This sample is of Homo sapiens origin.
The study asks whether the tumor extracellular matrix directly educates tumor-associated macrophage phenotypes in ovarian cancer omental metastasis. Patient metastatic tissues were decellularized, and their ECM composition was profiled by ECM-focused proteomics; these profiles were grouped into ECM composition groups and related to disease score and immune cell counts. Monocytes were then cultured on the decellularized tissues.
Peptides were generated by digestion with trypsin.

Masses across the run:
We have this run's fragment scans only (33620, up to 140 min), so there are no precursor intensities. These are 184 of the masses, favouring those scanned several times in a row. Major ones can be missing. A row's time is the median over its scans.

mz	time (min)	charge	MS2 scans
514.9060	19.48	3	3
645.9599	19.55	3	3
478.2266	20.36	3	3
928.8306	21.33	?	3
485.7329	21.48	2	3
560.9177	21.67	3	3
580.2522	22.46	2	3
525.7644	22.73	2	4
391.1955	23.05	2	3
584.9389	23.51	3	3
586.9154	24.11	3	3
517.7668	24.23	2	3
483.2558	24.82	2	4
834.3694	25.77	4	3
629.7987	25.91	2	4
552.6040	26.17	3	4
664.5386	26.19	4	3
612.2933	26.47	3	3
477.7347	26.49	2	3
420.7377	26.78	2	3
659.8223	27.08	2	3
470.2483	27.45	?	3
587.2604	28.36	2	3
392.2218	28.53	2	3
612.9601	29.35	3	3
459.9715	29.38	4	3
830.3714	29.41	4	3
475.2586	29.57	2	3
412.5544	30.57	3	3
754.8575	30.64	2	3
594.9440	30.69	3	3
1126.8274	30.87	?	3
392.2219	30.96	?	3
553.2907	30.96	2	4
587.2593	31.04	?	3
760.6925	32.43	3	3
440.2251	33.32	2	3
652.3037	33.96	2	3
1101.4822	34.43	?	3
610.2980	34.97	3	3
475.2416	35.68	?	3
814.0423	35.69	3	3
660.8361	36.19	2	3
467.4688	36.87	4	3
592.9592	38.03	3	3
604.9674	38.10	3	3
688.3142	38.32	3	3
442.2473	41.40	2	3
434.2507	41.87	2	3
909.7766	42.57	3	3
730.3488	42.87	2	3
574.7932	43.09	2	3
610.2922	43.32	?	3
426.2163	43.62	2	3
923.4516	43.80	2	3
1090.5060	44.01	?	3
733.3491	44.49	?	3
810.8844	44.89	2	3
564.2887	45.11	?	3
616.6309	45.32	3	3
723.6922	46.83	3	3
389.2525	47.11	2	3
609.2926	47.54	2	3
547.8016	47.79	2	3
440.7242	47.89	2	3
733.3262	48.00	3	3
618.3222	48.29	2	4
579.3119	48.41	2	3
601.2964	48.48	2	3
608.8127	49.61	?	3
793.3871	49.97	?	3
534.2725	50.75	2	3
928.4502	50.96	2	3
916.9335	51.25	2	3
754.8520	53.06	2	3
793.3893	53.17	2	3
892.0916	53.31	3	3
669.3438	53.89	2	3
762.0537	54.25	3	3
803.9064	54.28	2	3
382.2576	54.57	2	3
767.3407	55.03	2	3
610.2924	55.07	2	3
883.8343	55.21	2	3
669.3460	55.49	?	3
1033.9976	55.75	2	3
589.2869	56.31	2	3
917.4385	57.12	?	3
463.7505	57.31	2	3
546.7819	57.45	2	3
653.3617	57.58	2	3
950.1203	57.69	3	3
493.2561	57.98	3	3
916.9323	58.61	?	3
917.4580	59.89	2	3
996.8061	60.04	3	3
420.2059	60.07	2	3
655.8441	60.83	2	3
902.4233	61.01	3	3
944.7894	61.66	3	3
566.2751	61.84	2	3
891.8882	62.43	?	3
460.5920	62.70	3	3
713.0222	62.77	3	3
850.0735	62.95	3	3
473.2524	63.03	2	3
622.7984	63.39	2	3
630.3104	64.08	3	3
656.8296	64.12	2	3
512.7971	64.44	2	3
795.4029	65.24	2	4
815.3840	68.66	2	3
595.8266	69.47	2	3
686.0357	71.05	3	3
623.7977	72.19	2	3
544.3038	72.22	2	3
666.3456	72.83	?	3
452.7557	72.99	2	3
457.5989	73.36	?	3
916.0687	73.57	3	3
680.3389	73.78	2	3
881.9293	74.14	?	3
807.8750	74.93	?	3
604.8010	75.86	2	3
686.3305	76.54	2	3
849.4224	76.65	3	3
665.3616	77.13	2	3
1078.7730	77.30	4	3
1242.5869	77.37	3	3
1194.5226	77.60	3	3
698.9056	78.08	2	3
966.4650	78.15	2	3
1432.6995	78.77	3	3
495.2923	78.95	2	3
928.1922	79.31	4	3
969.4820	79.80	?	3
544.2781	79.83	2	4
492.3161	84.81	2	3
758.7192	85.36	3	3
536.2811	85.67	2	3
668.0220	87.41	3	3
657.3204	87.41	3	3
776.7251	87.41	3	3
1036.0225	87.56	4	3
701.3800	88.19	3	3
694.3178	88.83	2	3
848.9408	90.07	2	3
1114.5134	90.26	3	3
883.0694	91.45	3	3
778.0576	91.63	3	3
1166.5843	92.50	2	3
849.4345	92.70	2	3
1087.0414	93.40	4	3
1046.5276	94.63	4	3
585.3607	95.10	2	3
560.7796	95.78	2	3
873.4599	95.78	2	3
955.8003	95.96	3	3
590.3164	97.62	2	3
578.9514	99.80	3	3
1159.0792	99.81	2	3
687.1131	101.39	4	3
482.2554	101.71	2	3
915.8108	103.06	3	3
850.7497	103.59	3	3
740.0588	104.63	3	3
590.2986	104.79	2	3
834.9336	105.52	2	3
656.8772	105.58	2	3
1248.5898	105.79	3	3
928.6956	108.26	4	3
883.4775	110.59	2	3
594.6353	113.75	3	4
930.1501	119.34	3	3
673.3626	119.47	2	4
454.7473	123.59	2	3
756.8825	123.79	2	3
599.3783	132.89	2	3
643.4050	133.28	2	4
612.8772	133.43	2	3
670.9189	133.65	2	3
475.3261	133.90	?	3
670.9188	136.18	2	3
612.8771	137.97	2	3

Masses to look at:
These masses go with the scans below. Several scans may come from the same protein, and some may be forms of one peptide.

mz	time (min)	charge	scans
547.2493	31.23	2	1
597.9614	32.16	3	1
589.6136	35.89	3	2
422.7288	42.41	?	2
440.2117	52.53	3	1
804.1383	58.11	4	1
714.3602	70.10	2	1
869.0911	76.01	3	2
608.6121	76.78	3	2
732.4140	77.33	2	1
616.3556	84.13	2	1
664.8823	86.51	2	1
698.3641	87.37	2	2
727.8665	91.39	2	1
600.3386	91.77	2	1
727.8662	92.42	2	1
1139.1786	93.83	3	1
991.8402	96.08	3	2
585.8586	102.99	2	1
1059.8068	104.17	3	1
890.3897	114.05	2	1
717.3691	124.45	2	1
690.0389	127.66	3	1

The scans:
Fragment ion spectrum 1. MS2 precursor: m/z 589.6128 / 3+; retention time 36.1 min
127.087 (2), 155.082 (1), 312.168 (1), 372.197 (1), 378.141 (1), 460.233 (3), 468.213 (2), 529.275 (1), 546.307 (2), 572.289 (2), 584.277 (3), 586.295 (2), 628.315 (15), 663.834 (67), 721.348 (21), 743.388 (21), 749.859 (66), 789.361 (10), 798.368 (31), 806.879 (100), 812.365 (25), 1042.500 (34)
Annotation: [(460.233, "y4"), (743.388, "y7 +P(ox)GL"), (372.197, "y7++"), (1042.500, "y10 +P(ox)GE"), (628.315, "y12++ +GR"), (663.834, "y13++ +A"), (721.348, "y14++ +D"), (749.859, "y15++ +G"), (806.879, "y16++ +N"), (155.082, "b2 +GP"), (312.168, "y3-NH3"), (798.368, "y16-NH3++"), (127.087, "a2")]
Putative peptide: GPNGDAGRP(ox)GEP(ox)GLMGPR
Assignment confidence: very low, 35%
Also possible: none

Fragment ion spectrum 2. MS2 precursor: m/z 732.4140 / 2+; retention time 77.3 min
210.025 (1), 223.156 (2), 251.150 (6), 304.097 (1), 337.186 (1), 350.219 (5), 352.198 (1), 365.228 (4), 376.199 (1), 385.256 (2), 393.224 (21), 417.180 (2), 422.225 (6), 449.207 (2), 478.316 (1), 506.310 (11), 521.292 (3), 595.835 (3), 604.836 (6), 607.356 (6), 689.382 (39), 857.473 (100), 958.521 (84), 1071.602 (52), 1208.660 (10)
Annotation: [(422.225, "y4"), (521.292, "y5 +V"), (689.382, "y7 +PA"), (857.473, "y9 +PA"), (958.521, "y10 +T"), (1071.602, "y11 +L"), (1208.660, "y12 +H"), (604.836, "y12++"), (393.224, "b3 +(carb)-VLH"), (506.310, "b4 +L"), (607.356, "b5 +T"), (595.835, "y12-H2O++"), (365.228, "a3"), (478.316, "a4"), (223.156, "int LH-CO"), (251.150, "int LH"), (337.186, "int PAPA"), (352.198, "int HLT")]
Putative peptide: (carb)-VLHLTPAPAVSSTK
Assignment confidence: moderate, 80%
Also possible: none

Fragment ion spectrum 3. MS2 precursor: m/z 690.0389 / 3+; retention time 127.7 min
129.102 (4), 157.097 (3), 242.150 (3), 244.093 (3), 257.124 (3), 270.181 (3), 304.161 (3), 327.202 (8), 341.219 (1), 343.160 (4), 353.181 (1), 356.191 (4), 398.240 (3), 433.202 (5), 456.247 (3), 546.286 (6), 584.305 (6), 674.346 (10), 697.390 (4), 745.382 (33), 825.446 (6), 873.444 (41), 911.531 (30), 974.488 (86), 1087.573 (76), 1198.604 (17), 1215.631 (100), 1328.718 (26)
Annotation: [(304.161, "y2 +ER"), (433.202, "y3 +E"), (546.286, "y4 +L"), (674.346, "y5 +Q"), (745.382, "y6 +A"), (873.444, "y7 +Q"), (974.488, "y8 +T"), (1087.573, "y9 +L"), (1215.631, "y10 +Q"), (1328.718, "y11 +I"), (157.097, "b1 +(carb)-I"), (270.181, "b2 +I"), (327.202, "b3 +G"), (398.240, "b4 +A"), (1198.604, "y10-NH3"), (129.102, "a1"), (242.150, "int QI"), (244.093, "int DQ"), (341.219, "int IGAV"), (343.160, "int VDQ"), (456.247, "int VDQI")]
Putative peptide: (carb)-IIGAVDQIQLTQAQLEER
Assignment confidence: high, 85%
Also possible: none

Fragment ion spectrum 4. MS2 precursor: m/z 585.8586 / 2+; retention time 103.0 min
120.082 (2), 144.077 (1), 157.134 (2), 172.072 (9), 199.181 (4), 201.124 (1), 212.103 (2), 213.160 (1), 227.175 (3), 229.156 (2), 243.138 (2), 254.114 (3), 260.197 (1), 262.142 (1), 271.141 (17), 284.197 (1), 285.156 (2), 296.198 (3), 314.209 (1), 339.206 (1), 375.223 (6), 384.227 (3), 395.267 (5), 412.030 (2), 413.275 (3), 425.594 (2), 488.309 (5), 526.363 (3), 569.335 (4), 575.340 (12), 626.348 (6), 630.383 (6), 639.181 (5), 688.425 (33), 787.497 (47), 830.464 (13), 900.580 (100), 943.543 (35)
Annotation: [(262.142, "y2 +DK"), (375.223, "y3 +L"), (488.309, "y4 +L"), (575.340, "y5 +S"), (688.425, "y6 +L"), (787.497, "y7 +V"), (900.580, "y8 +L"), (172.072, "b2 +NG"), (271.141, "b3 +V"), (384.227, "b4 +L"), (254.114, "b3-NH3"), (144.077, "a2"), (199.181, "int LL-CO"), (201.124, "int LS"), (213.160, "int VL"), (227.175, "int LL"), (296.198, "int LSL-H2O"), (314.209, "int LSL"), (413.275, "int LVLS")]
Putative peptide: NGVLVLSLLDK
Assignment confidence: very high, 99%
Also possible: none

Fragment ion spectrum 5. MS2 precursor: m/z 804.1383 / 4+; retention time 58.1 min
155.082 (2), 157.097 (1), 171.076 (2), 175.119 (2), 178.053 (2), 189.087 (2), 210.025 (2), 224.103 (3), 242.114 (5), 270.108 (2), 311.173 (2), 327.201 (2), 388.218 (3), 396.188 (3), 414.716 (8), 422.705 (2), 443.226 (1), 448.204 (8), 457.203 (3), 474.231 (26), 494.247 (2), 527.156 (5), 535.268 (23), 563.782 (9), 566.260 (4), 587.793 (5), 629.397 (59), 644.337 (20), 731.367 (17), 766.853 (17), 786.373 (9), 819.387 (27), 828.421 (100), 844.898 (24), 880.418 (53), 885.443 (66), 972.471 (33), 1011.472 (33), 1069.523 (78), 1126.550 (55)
Annotation: [(175.119, "y1 +R"), (474.231, "y4 +P(ox)GE"), (644.337, "y6 +GL"), (731.367, "y7 +S"), (828.421, "y8 +P"), (414.716, "y8++"), (885.443, "y9 +G"), (443.226, "y9++"), (972.471, "y10 +S"), (1069.523, "y11 +P"), (535.268, "y11++"), (1126.550, "y12 +G"), (563.782, "y12++"), (155.082, "b2 +GP"), (242.114, "b3 +S"), (396.188, "b5 +GP"), (566.260, "b7 +P(ox)G"), (766.853, "b17++"), (844.898, "b19++ +VG"), (880.418, "b20++ +A"), (457.203, "y4-NH3"), (224.103, "b3-H2O"), (157.097, "int GV"), (171.076, "int P(ox)G"), (270.108, "int GPD"), (327.201, "int VVGA")]
Putative peptide: GPSGPP(ox)GPDGNKGEP(ox)GVVGAVGTAGPSGPSGLP(ox)GER
Assignment confidence: very low, 35%
Also possible: none

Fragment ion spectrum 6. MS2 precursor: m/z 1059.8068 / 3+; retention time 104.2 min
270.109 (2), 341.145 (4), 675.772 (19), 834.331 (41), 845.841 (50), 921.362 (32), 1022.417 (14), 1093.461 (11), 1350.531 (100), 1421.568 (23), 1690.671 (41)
Annotation: [(834.331, "y8"), (921.362, "y9 +S"), (1022.417, "y10 +T"), (1093.461, "y11 +A"), (1350.531, "y13 +PC(cam)"), (675.772, "y13++"), (1421.568, "y14 +A"), (1690.671, "y17 +PGD"), (845.841, "y17++"), (270.109, "int PGD"), (341.145, "int APGD")]
Putative peptide: TLSLTDINELVC(cam)GAPGDAPC(cam)ATSPC(cam)GGAGC(cam)R
Assignment confidence: low, 60%
Also possible: none

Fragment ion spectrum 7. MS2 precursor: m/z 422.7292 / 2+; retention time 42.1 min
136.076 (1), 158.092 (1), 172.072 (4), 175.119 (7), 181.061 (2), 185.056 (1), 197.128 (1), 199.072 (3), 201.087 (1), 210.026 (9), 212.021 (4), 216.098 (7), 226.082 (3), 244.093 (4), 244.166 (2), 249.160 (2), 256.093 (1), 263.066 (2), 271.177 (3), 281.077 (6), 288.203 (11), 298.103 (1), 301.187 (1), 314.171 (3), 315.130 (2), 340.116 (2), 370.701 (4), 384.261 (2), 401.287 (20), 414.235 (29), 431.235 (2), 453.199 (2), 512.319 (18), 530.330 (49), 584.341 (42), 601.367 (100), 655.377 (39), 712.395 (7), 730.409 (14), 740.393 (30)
Annotation: [(175.119, "y1 +R"), (288.203, "y2 +L"), (401.287, "y3 +L"), (530.330, "y4 +E"), (601.367, "y5 +A"), (301.187, "y5++"), (730.409, "y6 +E"), (244.093, "b2 +NE"), (315.130, "b3 +A"), (158.092, "y1-NH3"), (271.177, "y2-NH3"), (384.261, "y3-NH3"), (512.319, "y4-H2O"), (584.341, "y5-NH3"), (712.395, "y6-H2O"), (226.082, "b2-H2O"), (298.103, "b3-NH3"), (216.098, "a2"), (201.087, "int EA"), (314.171, "int AEL")]
Putative peptide: NEAELLR
Assignment confidence: high, 90%
Also possible: NEAEILR (very low, 10%)

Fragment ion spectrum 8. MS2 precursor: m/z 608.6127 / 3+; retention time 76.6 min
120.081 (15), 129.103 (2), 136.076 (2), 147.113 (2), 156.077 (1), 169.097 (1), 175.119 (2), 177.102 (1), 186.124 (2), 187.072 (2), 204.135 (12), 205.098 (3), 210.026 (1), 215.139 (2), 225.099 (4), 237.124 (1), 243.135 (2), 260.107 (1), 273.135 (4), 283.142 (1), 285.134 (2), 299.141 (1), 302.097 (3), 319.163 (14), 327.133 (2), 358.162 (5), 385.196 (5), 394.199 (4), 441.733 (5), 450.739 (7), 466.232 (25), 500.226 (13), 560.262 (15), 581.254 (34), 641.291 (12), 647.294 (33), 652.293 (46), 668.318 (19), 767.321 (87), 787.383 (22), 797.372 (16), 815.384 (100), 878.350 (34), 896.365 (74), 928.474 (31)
Annotation: [(147.113, "y1 +K"), (204.135, "y2 +G"), (319.163, "y3 +D"), (466.232, "y4 +F"), (581.254, "y5 +D"), (652.293, "y6 +A"), (767.321, "y7 +D"), (896.365, "y8 +E"), (205.098, "b2 +FG"), (560.262, "b5 +AFH"), (647.294, "b6 +S"), (815.384, "b8 +PA"), (928.474, "b9 +L"), (129.103, "y1-H2O"), (186.124, "y2-H2O"), (878.350, "y8-H2O"), (797.372, "b8-H2O"), (177.102, "a2"), (169.097, "int PA"), (187.072, "int DA"), (215.139, "int LE-CO"), (225.099, "int HS"), (243.135, "int LE"), (285.134, "int FH"), (302.097, "int DAD"), (358.162, "int LED"), (120.081, "imm F")]
Putative peptide: FGAFHSPALEDADFDGK
Assignment confidence: very high, 99%
Also possible: none

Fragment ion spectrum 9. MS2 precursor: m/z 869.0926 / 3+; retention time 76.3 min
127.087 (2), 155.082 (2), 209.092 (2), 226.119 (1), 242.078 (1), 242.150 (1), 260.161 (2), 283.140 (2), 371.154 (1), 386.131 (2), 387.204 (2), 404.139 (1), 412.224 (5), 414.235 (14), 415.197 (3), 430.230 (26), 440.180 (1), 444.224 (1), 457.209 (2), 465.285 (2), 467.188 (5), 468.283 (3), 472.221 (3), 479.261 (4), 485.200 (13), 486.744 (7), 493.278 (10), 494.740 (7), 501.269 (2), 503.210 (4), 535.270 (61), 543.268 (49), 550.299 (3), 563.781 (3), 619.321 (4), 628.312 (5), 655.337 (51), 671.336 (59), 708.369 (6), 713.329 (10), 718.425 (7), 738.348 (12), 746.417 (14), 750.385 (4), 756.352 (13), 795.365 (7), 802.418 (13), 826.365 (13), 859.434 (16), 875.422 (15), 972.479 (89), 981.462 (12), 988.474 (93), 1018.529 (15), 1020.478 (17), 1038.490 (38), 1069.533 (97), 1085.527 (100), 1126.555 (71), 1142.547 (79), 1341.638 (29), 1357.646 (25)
Annotation: [(260.161, "y2 +P(ox)K"), (430.230, "y4 +P(ox)G"), (501.269, "y5 +A"), (655.337, "y7 +PG"), (802.418, "y8 +F"), (859.434, "y9 +G"), (972.479, "y10 +P(ox)"), (486.744, "y10++"), (1069.533, "y11 +P"), (535.270, "y11++"), (1126.555, "y12 +G"), (563.781, "y12++"), (1341.638, "y15 +GSA"), (404.139, "b5"), (503.210, "b6 +V"), (756.352, "b9 +GPV"), (981.462, "b12 +GPA"), (1038.490, "b13 +G"), (242.150, "y2-H2O"), (242.078, "b3-H2O"), (386.131, "b5-H2O"), (485.200, "b6-H2O"), (738.348, "b9-H2O"), (795.365, "b10-H2O"), (1020.478, "b13-H2O"), (127.087, "int GP-CO"), (155.082, "int GP"), (226.119, "int GPA"), (283.140, "int GPAG"), (415.197, "int PP(ox)GF"), (472.221, "int P(ox)GFPG"), (479.261, "int PVGPAG")]
Putative peptide: GSDGSVGPVGPAGP(ox)IGSAGPP(ox)GFPGAP(ox)GP(ox)K
Assignment confidence: low, 45%
Also possible: GSDGSVGPVGPAGPIGSAGPP(ox)GFP(ox)GAP(ox)GP(ox)K (very low, 10%); GSDGSVGPVGPAGPIGSAGP(ox)P(ox)GFPGAP(ox)GP(ox)K (very low, 10%)

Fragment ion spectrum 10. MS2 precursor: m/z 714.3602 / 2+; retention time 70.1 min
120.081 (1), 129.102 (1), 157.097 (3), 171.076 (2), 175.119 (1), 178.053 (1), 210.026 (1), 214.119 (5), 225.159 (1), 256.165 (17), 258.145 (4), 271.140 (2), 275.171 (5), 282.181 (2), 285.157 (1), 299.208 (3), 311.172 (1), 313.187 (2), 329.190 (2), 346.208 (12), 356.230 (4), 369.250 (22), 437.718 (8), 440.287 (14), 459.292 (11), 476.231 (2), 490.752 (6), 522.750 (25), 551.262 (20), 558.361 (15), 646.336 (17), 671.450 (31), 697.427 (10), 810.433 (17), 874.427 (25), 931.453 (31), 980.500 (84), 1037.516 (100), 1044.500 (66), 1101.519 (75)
Annotation: [(175.119, "y1 +R"), (329.190, "y3 +GP"), (476.231, "y4 +M(ox)"), (646.336, "y6 +GL"), (874.427, "y8 +PM"), (437.718, "y8++"), (931.453, "y9 +G"), (1044.500, "y10 +P(ox)"), (522.750, "y10++"), (1101.519, "y11 +G"), (551.262, "y11++"), (157.097, "b2 +GV"), (214.119, "b3 +G"), (810.433, "y8-CH4SO"), (980.500, "y10-CH4SO"), (490.752, "y10-CH4SO++"), (1037.516, "y11-CH4SO"), (129.102, "a2"), (171.076, "int GP(ox)")]
Putative peptide: GVGLGP(ox)GPMGLM(ox)GPR
Assignment confidence: moderate, 75%
Also possible: GVGLGP(ox)GPMGLMGP(ox)R (very low, 15%)

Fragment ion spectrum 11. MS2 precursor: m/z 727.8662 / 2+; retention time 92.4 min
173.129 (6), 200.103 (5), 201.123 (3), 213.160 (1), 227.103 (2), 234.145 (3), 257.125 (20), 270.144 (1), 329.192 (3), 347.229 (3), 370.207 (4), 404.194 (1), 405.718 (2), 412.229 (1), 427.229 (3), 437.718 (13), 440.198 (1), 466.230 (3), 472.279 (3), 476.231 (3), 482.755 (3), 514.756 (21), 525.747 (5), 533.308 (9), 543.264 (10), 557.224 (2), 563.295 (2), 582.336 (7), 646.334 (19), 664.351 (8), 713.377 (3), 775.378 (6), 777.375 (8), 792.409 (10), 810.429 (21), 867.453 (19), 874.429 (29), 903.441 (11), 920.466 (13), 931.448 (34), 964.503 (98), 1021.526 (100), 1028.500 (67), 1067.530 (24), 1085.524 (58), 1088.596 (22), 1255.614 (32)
Annotation: [(329.192, "y3 +GPR"), (476.231, "y4 +M(ox)"), (646.334, "y6 +GL"), (777.375, "y7 +M"), (874.429, "y8 +P"), (437.718, "y8++"), (931.448, "y9 +G"), (466.230, "y9++"), (1028.500, "y10 +P"), (514.756, "y10++"), (1085.524, "y11 +G"), (543.264, "y11++"), (200.103, "b2 +(carb)-GV"), (257.125, "b3 +G"), (370.207, "b4 +L"), (427.229, "b5 +G"), (412.229, "y4-CH4SO"), (582.336, "y6-CH4SO"), (713.377, "y7-CH4SO"), (810.429, "y8-CH4SO"), (405.718, "y8-CH4SO++"), (867.453, "y9-CH4SO"), (964.503, "y10-CH4SO"), (482.755, "y10-CH4SO++"), (1021.526, "y11-CH4SO"), (563.295, "b7-H2O"), (440.198, "int PGPMG")]
Putative peptide: (carb)-GVGLGPGPMGLM(ox)GPR
Assignment confidence: moderate, 80%
Also possible: none

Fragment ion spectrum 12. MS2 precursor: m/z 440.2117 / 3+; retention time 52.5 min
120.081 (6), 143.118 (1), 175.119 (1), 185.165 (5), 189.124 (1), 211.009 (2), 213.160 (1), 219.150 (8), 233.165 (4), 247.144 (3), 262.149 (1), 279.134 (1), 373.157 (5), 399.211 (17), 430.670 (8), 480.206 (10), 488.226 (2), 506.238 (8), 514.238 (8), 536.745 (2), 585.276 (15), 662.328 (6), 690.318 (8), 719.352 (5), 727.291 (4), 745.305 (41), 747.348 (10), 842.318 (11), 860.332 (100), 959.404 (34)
Annotation: [(175.119, "y1 +R"), (262.149, "y2 +S"), (399.211, "y3 +H"), (514.238, "y4 +D"), (585.276, "y5 +A"), (745.305, "y6 +C(cam)"), (373.157, "y6++"), (860.332, "y7 +D"), (430.670, "y7++"), (959.404, "y8 +V"), (480.206, "y8++"), (536.745, "y9++ +L"), (247.144, "b2 +VF"), (727.291, "y6-H2O"), (842.318, "y7-H2O"), (219.150, "a2"), (185.165, "int LV-CO"), (213.160, "int LV"), (120.081, "imm F")]
Putative peptide: VFLVDC(cam)ADHSR
Assignment confidence: very high, 99%
Also possible: none

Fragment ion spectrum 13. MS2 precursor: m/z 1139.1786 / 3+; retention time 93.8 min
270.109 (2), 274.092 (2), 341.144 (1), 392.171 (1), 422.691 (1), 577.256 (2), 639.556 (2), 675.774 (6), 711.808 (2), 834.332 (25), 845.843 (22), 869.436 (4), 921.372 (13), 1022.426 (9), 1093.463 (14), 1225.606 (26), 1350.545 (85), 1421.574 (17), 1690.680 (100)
Annotation: [(392.171, "y3 +GC(cam)R"), (577.256, "y6 +GGA"), (834.332, "y8 +PC(cam)"), (921.372, "y9 +S"), (1022.426, "y10 +T"), (1093.463, "y11 +A"), (1350.545, "y13 +PC(cam)"), (675.774, "y13++"), (1421.574, "y14 +A"), (1690.680, "y17 +PGD"), (845.843, "y17++"), (869.436, "b8"), (1225.606, "b11 +INE"), (270.109, "int PGD"), (341.144, "int APGD")]
Putative peptide: THTLSLTDINELVC(cam)GAPGDAPC(cam)ATSPC(cam)GGAGC(cam)R
Assignment confidence: high, 90%
Also possible: none

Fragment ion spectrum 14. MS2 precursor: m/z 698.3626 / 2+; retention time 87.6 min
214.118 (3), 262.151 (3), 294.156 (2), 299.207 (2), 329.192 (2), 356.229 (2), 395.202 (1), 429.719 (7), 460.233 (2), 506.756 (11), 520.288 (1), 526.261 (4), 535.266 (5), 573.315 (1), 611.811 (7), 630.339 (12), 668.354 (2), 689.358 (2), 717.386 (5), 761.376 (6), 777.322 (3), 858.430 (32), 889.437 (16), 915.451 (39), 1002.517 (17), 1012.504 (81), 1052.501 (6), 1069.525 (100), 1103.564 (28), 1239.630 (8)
Annotation: [(329.192, "y3 +GPR"), (460.233, "y4 +M"), (573.315, "y5 +L"), (630.339, "y6 +G"), (761.376, "y7 +M"), (858.430, "y8 +P"), (429.719, "y8++"), (915.451, "y9 +G"), (1012.504, "y10 +P"), (506.756, "y10++"), (1069.525, "y11 +G"), (535.266, "y11++"), (1239.630, "y13 +GL"), (214.118, "b3 +GVG"), (1052.501, "y11-NH3"), (611.811, "y13-NH3++"), (520.288, "b7-H2O"), (689.358, "p-H2O++")]
Putative peptide: GVGLGPGPMGLMGPR
Assignment confidence: very high, 99%
Also possible: none

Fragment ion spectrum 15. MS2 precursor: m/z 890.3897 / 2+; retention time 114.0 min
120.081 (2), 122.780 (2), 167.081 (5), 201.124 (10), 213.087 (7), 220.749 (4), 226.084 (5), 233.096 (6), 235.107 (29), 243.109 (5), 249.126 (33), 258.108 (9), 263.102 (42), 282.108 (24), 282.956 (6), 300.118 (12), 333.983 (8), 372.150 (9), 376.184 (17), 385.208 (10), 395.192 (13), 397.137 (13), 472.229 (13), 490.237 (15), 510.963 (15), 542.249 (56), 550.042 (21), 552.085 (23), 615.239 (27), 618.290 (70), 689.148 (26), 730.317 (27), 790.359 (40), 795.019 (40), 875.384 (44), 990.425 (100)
Annotation: [(249.126, "y2 +MV"), (790.359, "y7"), (263.102, "b2 +DF"), (376.184, "b3 +L"), (490.237, "b4 +N"), (618.290, "b5 +Q"), (875.384, "b8 +EGA"), (990.425, "b9 +D"), (730.317, "b6-NH3"), (235.107, "a2"), (201.124, "int SI"), (213.087, "int DP"), (243.109, "int NQ"), (258.108, "int QE"), (282.108, "int PDS-H2O"), (300.118, "int PDS"), (372.150, "int NQE"), (542.249, "int PDSIE"), (120.081, "imm F")]
Putative peptide: DFLNQEGADPDSIEMV
Assignment confidence: high, 90%
Also possible: none

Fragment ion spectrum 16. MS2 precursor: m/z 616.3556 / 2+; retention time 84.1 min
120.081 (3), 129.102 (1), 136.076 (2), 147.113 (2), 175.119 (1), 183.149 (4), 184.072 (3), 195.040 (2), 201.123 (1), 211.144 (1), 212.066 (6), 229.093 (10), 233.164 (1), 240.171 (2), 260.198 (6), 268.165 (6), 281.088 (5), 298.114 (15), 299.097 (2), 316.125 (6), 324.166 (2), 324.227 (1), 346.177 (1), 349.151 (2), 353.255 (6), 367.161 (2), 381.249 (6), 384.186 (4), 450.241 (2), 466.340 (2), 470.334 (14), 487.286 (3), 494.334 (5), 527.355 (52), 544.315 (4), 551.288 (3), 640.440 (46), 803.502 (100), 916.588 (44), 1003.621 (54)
Annotation: [(147.113, "y1 +K"), (260.198, "y2 +L"), (470.334, "y4 +PI"), (527.355, "y5 +G"), (640.440, "y6 +L"), (803.502, "y7 +Y"), (916.588, "y8 +L"), (1003.621, "y9 +S"), (229.093, "b2 +NN"), (316.125, "b3 +S"), (129.102, "y1-H2O"), (212.066, "b2-NH3"), (298.114, "b3-H2O"), (299.097, "b3-NH3"), (183.149, "int PI-CO"), (201.123, "int SL"), (211.144, "int PI"), (268.165, "int LGP"), (324.227, "int PIL"), (381.249, "int LGPI"), (136.076, "imm Y")]
Putative peptide: NNSLYLGPILK
Assignment confidence: very high, 99%
Also possible: none

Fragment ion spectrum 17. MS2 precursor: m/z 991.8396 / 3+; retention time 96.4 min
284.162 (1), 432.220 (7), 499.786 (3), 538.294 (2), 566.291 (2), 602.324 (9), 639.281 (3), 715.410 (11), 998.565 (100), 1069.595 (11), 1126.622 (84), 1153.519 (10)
Annotation: [(432.220, "y4"), (602.324, "y6 +GL"), (715.410, "y7 +L"), (998.565, "y10 +P(ox)GI"), (499.786, "y10++"), (1069.595, "y11 +A"), (1126.622, "y12 +G"), (1153.519, "b14"), (639.281, "b8-H2O"), (284.162, "int P(ox)GI")]
Putative peptide: GPSGEAGTAGPP(ox)GTP(ox)GP(ox)QGLLGAP(ox)GILGLP(ox)GSR
Assignment confidence: very low, 30%
Also possible: none

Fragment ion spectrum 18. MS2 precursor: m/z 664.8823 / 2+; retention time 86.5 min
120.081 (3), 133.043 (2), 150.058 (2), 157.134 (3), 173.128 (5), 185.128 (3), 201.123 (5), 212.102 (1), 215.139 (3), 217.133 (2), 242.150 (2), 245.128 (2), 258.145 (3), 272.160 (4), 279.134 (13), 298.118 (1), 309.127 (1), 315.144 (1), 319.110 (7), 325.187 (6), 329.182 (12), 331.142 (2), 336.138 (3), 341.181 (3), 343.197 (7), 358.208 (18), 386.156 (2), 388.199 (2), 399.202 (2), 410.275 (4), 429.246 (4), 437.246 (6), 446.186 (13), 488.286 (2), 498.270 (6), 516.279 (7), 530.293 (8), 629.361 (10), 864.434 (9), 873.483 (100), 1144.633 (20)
Annotation: [(358.208, "y3 +PNK"), (429.246, "y4 +A"), (530.293, "y5 +T"), (629.361, "y6 +V"), (873.483, "y8 +PF"), (437.246, "y8++"), (1144.633, "y11 +TGL"), (185.128, "b2 +AL"), (343.197, "b4 +TG"), (341.181, "y3-NH3"), (325.187, "b4-H2O"), (157.134, "a2"), (173.128, "int VT-CO"), (201.123, "int VT"), (212.102, "int PN"), (215.139, "int LT"), (217.133, "int PF-CO"), (245.128, "int PF"), (272.160, "int LTG"), (516.279, "int PFVTA"), (120.081, "imm F")]
Putative peptide: ALTGLPFVTAPNK
Assignment confidence: very high, 98%
Also possible: none

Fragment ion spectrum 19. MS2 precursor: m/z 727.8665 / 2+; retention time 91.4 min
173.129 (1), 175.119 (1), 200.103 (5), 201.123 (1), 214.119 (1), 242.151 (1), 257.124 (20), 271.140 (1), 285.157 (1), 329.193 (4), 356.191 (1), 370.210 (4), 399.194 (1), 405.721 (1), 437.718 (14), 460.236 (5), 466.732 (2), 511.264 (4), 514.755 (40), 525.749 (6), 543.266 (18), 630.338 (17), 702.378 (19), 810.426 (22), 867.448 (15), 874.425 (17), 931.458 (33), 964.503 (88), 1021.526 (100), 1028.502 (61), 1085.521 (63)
Relative to scan 14, this peptide measures about 59.01 Da heavier. Shared peaks include that scan's y3, y4 and y6.
Annotation: [(175.119, "y1 +R"), (329.193, "y3 +GP"), (460.236, "y4 +M"), (630.338, "y6 +GL"), (874.425, "y8 +PM(ox)"), (437.718, "y8++"), (931.458, "y9 +G"), (1028.502, "y10 +P"), (514.755, "y10++"), (1085.521, "y11 +G"), (543.266, "y11++"), (200.103, "b2 +(carb)-GV"), (257.124, "b3 +G"), (370.210, "b4 +L"), (810.426, "y8-CH4SO"), (405.721, "y8-CH4SO++"), (867.448, "y9-CH4SO"), (964.503, "y10-CH4SO"), (1021.526, "y11-CH4SO"), (511.264, "y11-CH4SO++")]
Putative peptide: (carb)-GVGLGPGPM(ox)GLMGPR
Assignment confidence: low, 60%
Also possible: (carb)-GVGLGPGP(ox)MGLMGPR (very low, 25%)

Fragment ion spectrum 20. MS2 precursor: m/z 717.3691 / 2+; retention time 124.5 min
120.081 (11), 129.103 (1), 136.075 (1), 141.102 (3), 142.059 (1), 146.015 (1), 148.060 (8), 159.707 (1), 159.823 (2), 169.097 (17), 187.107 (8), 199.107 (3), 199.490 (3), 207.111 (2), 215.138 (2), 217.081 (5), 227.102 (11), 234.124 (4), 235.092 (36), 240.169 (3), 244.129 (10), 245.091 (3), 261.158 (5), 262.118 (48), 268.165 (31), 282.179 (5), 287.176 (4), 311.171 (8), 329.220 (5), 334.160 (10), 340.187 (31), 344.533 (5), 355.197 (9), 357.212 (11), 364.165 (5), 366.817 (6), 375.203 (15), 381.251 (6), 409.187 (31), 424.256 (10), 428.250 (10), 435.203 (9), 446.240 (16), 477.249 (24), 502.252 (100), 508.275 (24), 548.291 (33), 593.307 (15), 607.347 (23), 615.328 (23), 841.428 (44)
Annotation: [(148.060, "y1 +E"), (235.092, "y2 +S"), (334.160, "y3 +V"), (502.252, "y5 +PA"), (615.328, "y6 +L"), (841.428, "y8 +PE"), (262.118, "b2 +FN"), (409.187, "b3 +F"), (593.307, "b5 +LA"), (217.081, "y2-H2O"), (245.091, "b2-NH3"), (234.124, "a2"), (141.102, "int AP-CO"), (169.097, "int AP"), (187.107, "int VS"), (199.107, "int PE-CO"), (227.102, "int PE"), (261.158, "int FL"), (268.165, "int PAV"), (282.179, "int LAP"), (340.187, "int PEL"), (355.197, "int PAVS"), (375.203, "int NFL"), (381.251, "int LPAV"), (446.240, "int NFLA"), (508.275, "int PELPA"), (607.347, "int PELPAV"), (120.081, "imm F")]
Putative peptide: FNFLAPELPAVSE
Assignment confidence: very high, 99%
Also possible: none

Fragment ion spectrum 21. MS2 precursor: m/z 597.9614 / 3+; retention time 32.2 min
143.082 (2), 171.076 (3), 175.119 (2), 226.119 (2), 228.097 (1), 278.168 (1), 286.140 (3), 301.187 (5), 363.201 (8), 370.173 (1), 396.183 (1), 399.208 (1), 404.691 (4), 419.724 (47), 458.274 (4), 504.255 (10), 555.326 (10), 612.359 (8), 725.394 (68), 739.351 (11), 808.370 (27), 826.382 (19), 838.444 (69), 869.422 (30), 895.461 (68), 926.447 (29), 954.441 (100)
Annotation: [(175.119, "y1 +R"), (458.274, "y4 +P(ox)GL"), (555.326, "y5 +P"), (278.168, "y5++"), (725.394, "y7 +P(ox)G"), (363.201, "y7++"), (838.444, "y8 +P(ox)"), (419.724, "y8++"), (895.461, "y9 +G"), (739.351, "b8"), (826.382, "b9 +S"), (954.441, "b11 +AG"), (808.370, "b9-H2O"), (404.691, "b9-H2O++"), (926.447, "a11"), (143.082, "int GP(ox)-CO"), (171.076, "int GP(ox)")]
Putative peptide: RGPNGEAGSAGP(ox)P(ox)GPP(ox)GLR
Assignment confidence: low, 40%
Also possible: none

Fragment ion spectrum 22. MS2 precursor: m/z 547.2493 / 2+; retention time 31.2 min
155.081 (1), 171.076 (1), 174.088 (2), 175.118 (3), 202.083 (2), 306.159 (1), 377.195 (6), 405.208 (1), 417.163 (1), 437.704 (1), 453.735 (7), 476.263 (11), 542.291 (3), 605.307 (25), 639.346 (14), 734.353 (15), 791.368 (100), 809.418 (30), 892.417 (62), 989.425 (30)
Annotation: [(175.118, "y1 +R"), (306.159, "y2 +M"), (377.195, "y3 +A"), (476.263, "y4 +V"), (605.307, "y5 +E"), (734.353, "y6 +E"), (791.368, "y7 +G"), (892.417, "y8 +T"), (202.083, "b2 +NS"), (437.704, "y8-H2O++"), (174.088, "a2"), (417.163, "int TGEE")]
Putative peptide: NSTGEEVAMR
Assignment confidence: very high, 99%
Also possible: none

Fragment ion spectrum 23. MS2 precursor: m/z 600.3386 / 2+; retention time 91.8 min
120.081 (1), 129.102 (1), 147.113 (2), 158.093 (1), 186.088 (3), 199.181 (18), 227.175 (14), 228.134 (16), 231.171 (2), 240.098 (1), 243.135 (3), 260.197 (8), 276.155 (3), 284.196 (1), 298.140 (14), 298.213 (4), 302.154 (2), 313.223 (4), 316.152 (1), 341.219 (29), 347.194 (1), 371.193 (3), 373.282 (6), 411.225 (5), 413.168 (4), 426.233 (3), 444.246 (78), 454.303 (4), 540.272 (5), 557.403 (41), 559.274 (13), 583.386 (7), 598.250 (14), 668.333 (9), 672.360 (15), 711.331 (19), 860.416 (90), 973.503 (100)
Annotation: [(147.113, "y1 +K"), (276.155, "y2 +E"), (347.194, "y3 +A"), (444.246, "y4 +P"), (559.274, "y5 +D"), (672.360, "y6 +L"), (860.416, "y8 +GM"), (973.503, "y9 +L"), (227.175, "b2 +IL"), (129.102, "y1-H2O"), (426.233, "y4-H2O"), (199.181, "a2"), (284.196, "int LLG"), (298.140, "int PAE"), (302.154, "int LGM"), (413.168, "int DPAE")]
Putative peptide: ILLGMLDPAEK
Assignment confidence: very high, 99%
Also possible: none

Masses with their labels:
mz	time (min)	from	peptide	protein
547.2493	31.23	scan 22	NSTGEEVAMR	LMNA
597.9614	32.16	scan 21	RGPNGEAGSAGP(ox)P(ox)GPP(ox)GLR (only a guess)	COL1A2, if the peptide is right
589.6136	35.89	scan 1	GPNGDAGRP(ox)GEP(ox)GLMGPR (only a guess)	COL1A2, if the peptide is right
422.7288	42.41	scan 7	NEAELLR	CAVIN1 (or a close relative)
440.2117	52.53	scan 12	VFLVDC(cam)ADHSR	SAR1A
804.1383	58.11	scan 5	GPSGPP(ox)GPDGNKGEP(ox)GVVGAVGTAGPSGPSGLP(ox)GER (only a guess)	COL1A2, if the peptide is right
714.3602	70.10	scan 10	GVGLGP(ox)GPMGLM(ox)GPR (site uncertain)	COL1A2
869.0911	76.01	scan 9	GSDGSVGPVGPAGP(ox)IGSAGPP(ox)GFPGAP(ox)GP(ox)K (only a guess)	COL1A2, if the peptide is right
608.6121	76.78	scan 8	FGAFHSPALEDADFDGK	EHD2
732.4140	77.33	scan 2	(carb)-VLHLTPAPAVSSTK (uncertain)	PLIN1, if the peptide is right
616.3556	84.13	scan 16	NNSLYLGPILK	ACADS
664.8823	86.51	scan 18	ALTGLPFVTAPNK	FH
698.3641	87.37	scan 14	GVGLGPGPMGLMGPR	COL1A2
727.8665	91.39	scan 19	(carb)-GVGLGPGPM(ox)GLMGPR (uncertain)	COL1A2, if the peptide is right
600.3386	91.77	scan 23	ILLGMLDPAEK	PRDX6
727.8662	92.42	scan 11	(carb)-GVGLGPGPMGLM(ox)GPR (uncertain)	COL1A2, if the peptide is right
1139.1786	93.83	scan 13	THTLSLTDINELVC(cam)GAPGDAPC(cam)ATSPC(cam)GGAGC(cam)R	LAMB2
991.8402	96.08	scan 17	GPSGEAGTAGPP(ox)GTP(ox)GP(ox)QGLLGAP(ox)GILGLP(ox)GSR (only a guess)	COL1A2, if the peptide is right
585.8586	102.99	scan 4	NGVLVLSLLDK	CAVIN1
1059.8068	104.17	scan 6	TLSLTDINELVC(cam)GAPGDAPC(cam)ATSPC(cam)GGAGC(cam)R (uncertain)	LAMB2, if the peptide is right
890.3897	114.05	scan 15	DFLNQEGADPDSIEMV	LAMB2
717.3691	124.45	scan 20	FNFLAPELPAVSE	HADHB
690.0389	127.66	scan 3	(carb)-IIGAVDQIQLTQAQLEER	CAVIN1

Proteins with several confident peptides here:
- Scans 3, 4 and 7: 3 peptides of Caveolae-associated protein 1 (CAVIN1, Q6NZI2). These scans cover residues 50-78 and 141-147 of its 390 residues. 1 of the peptides could also come from a close relative.
- Scans 13 and 15: 2 peptides of Laminin subunit beta-2 (LAMB2, P55268). These scans cover residues 1397-1429 and 1521-1536 of its 1798 residues. Scan 6 may belong here too.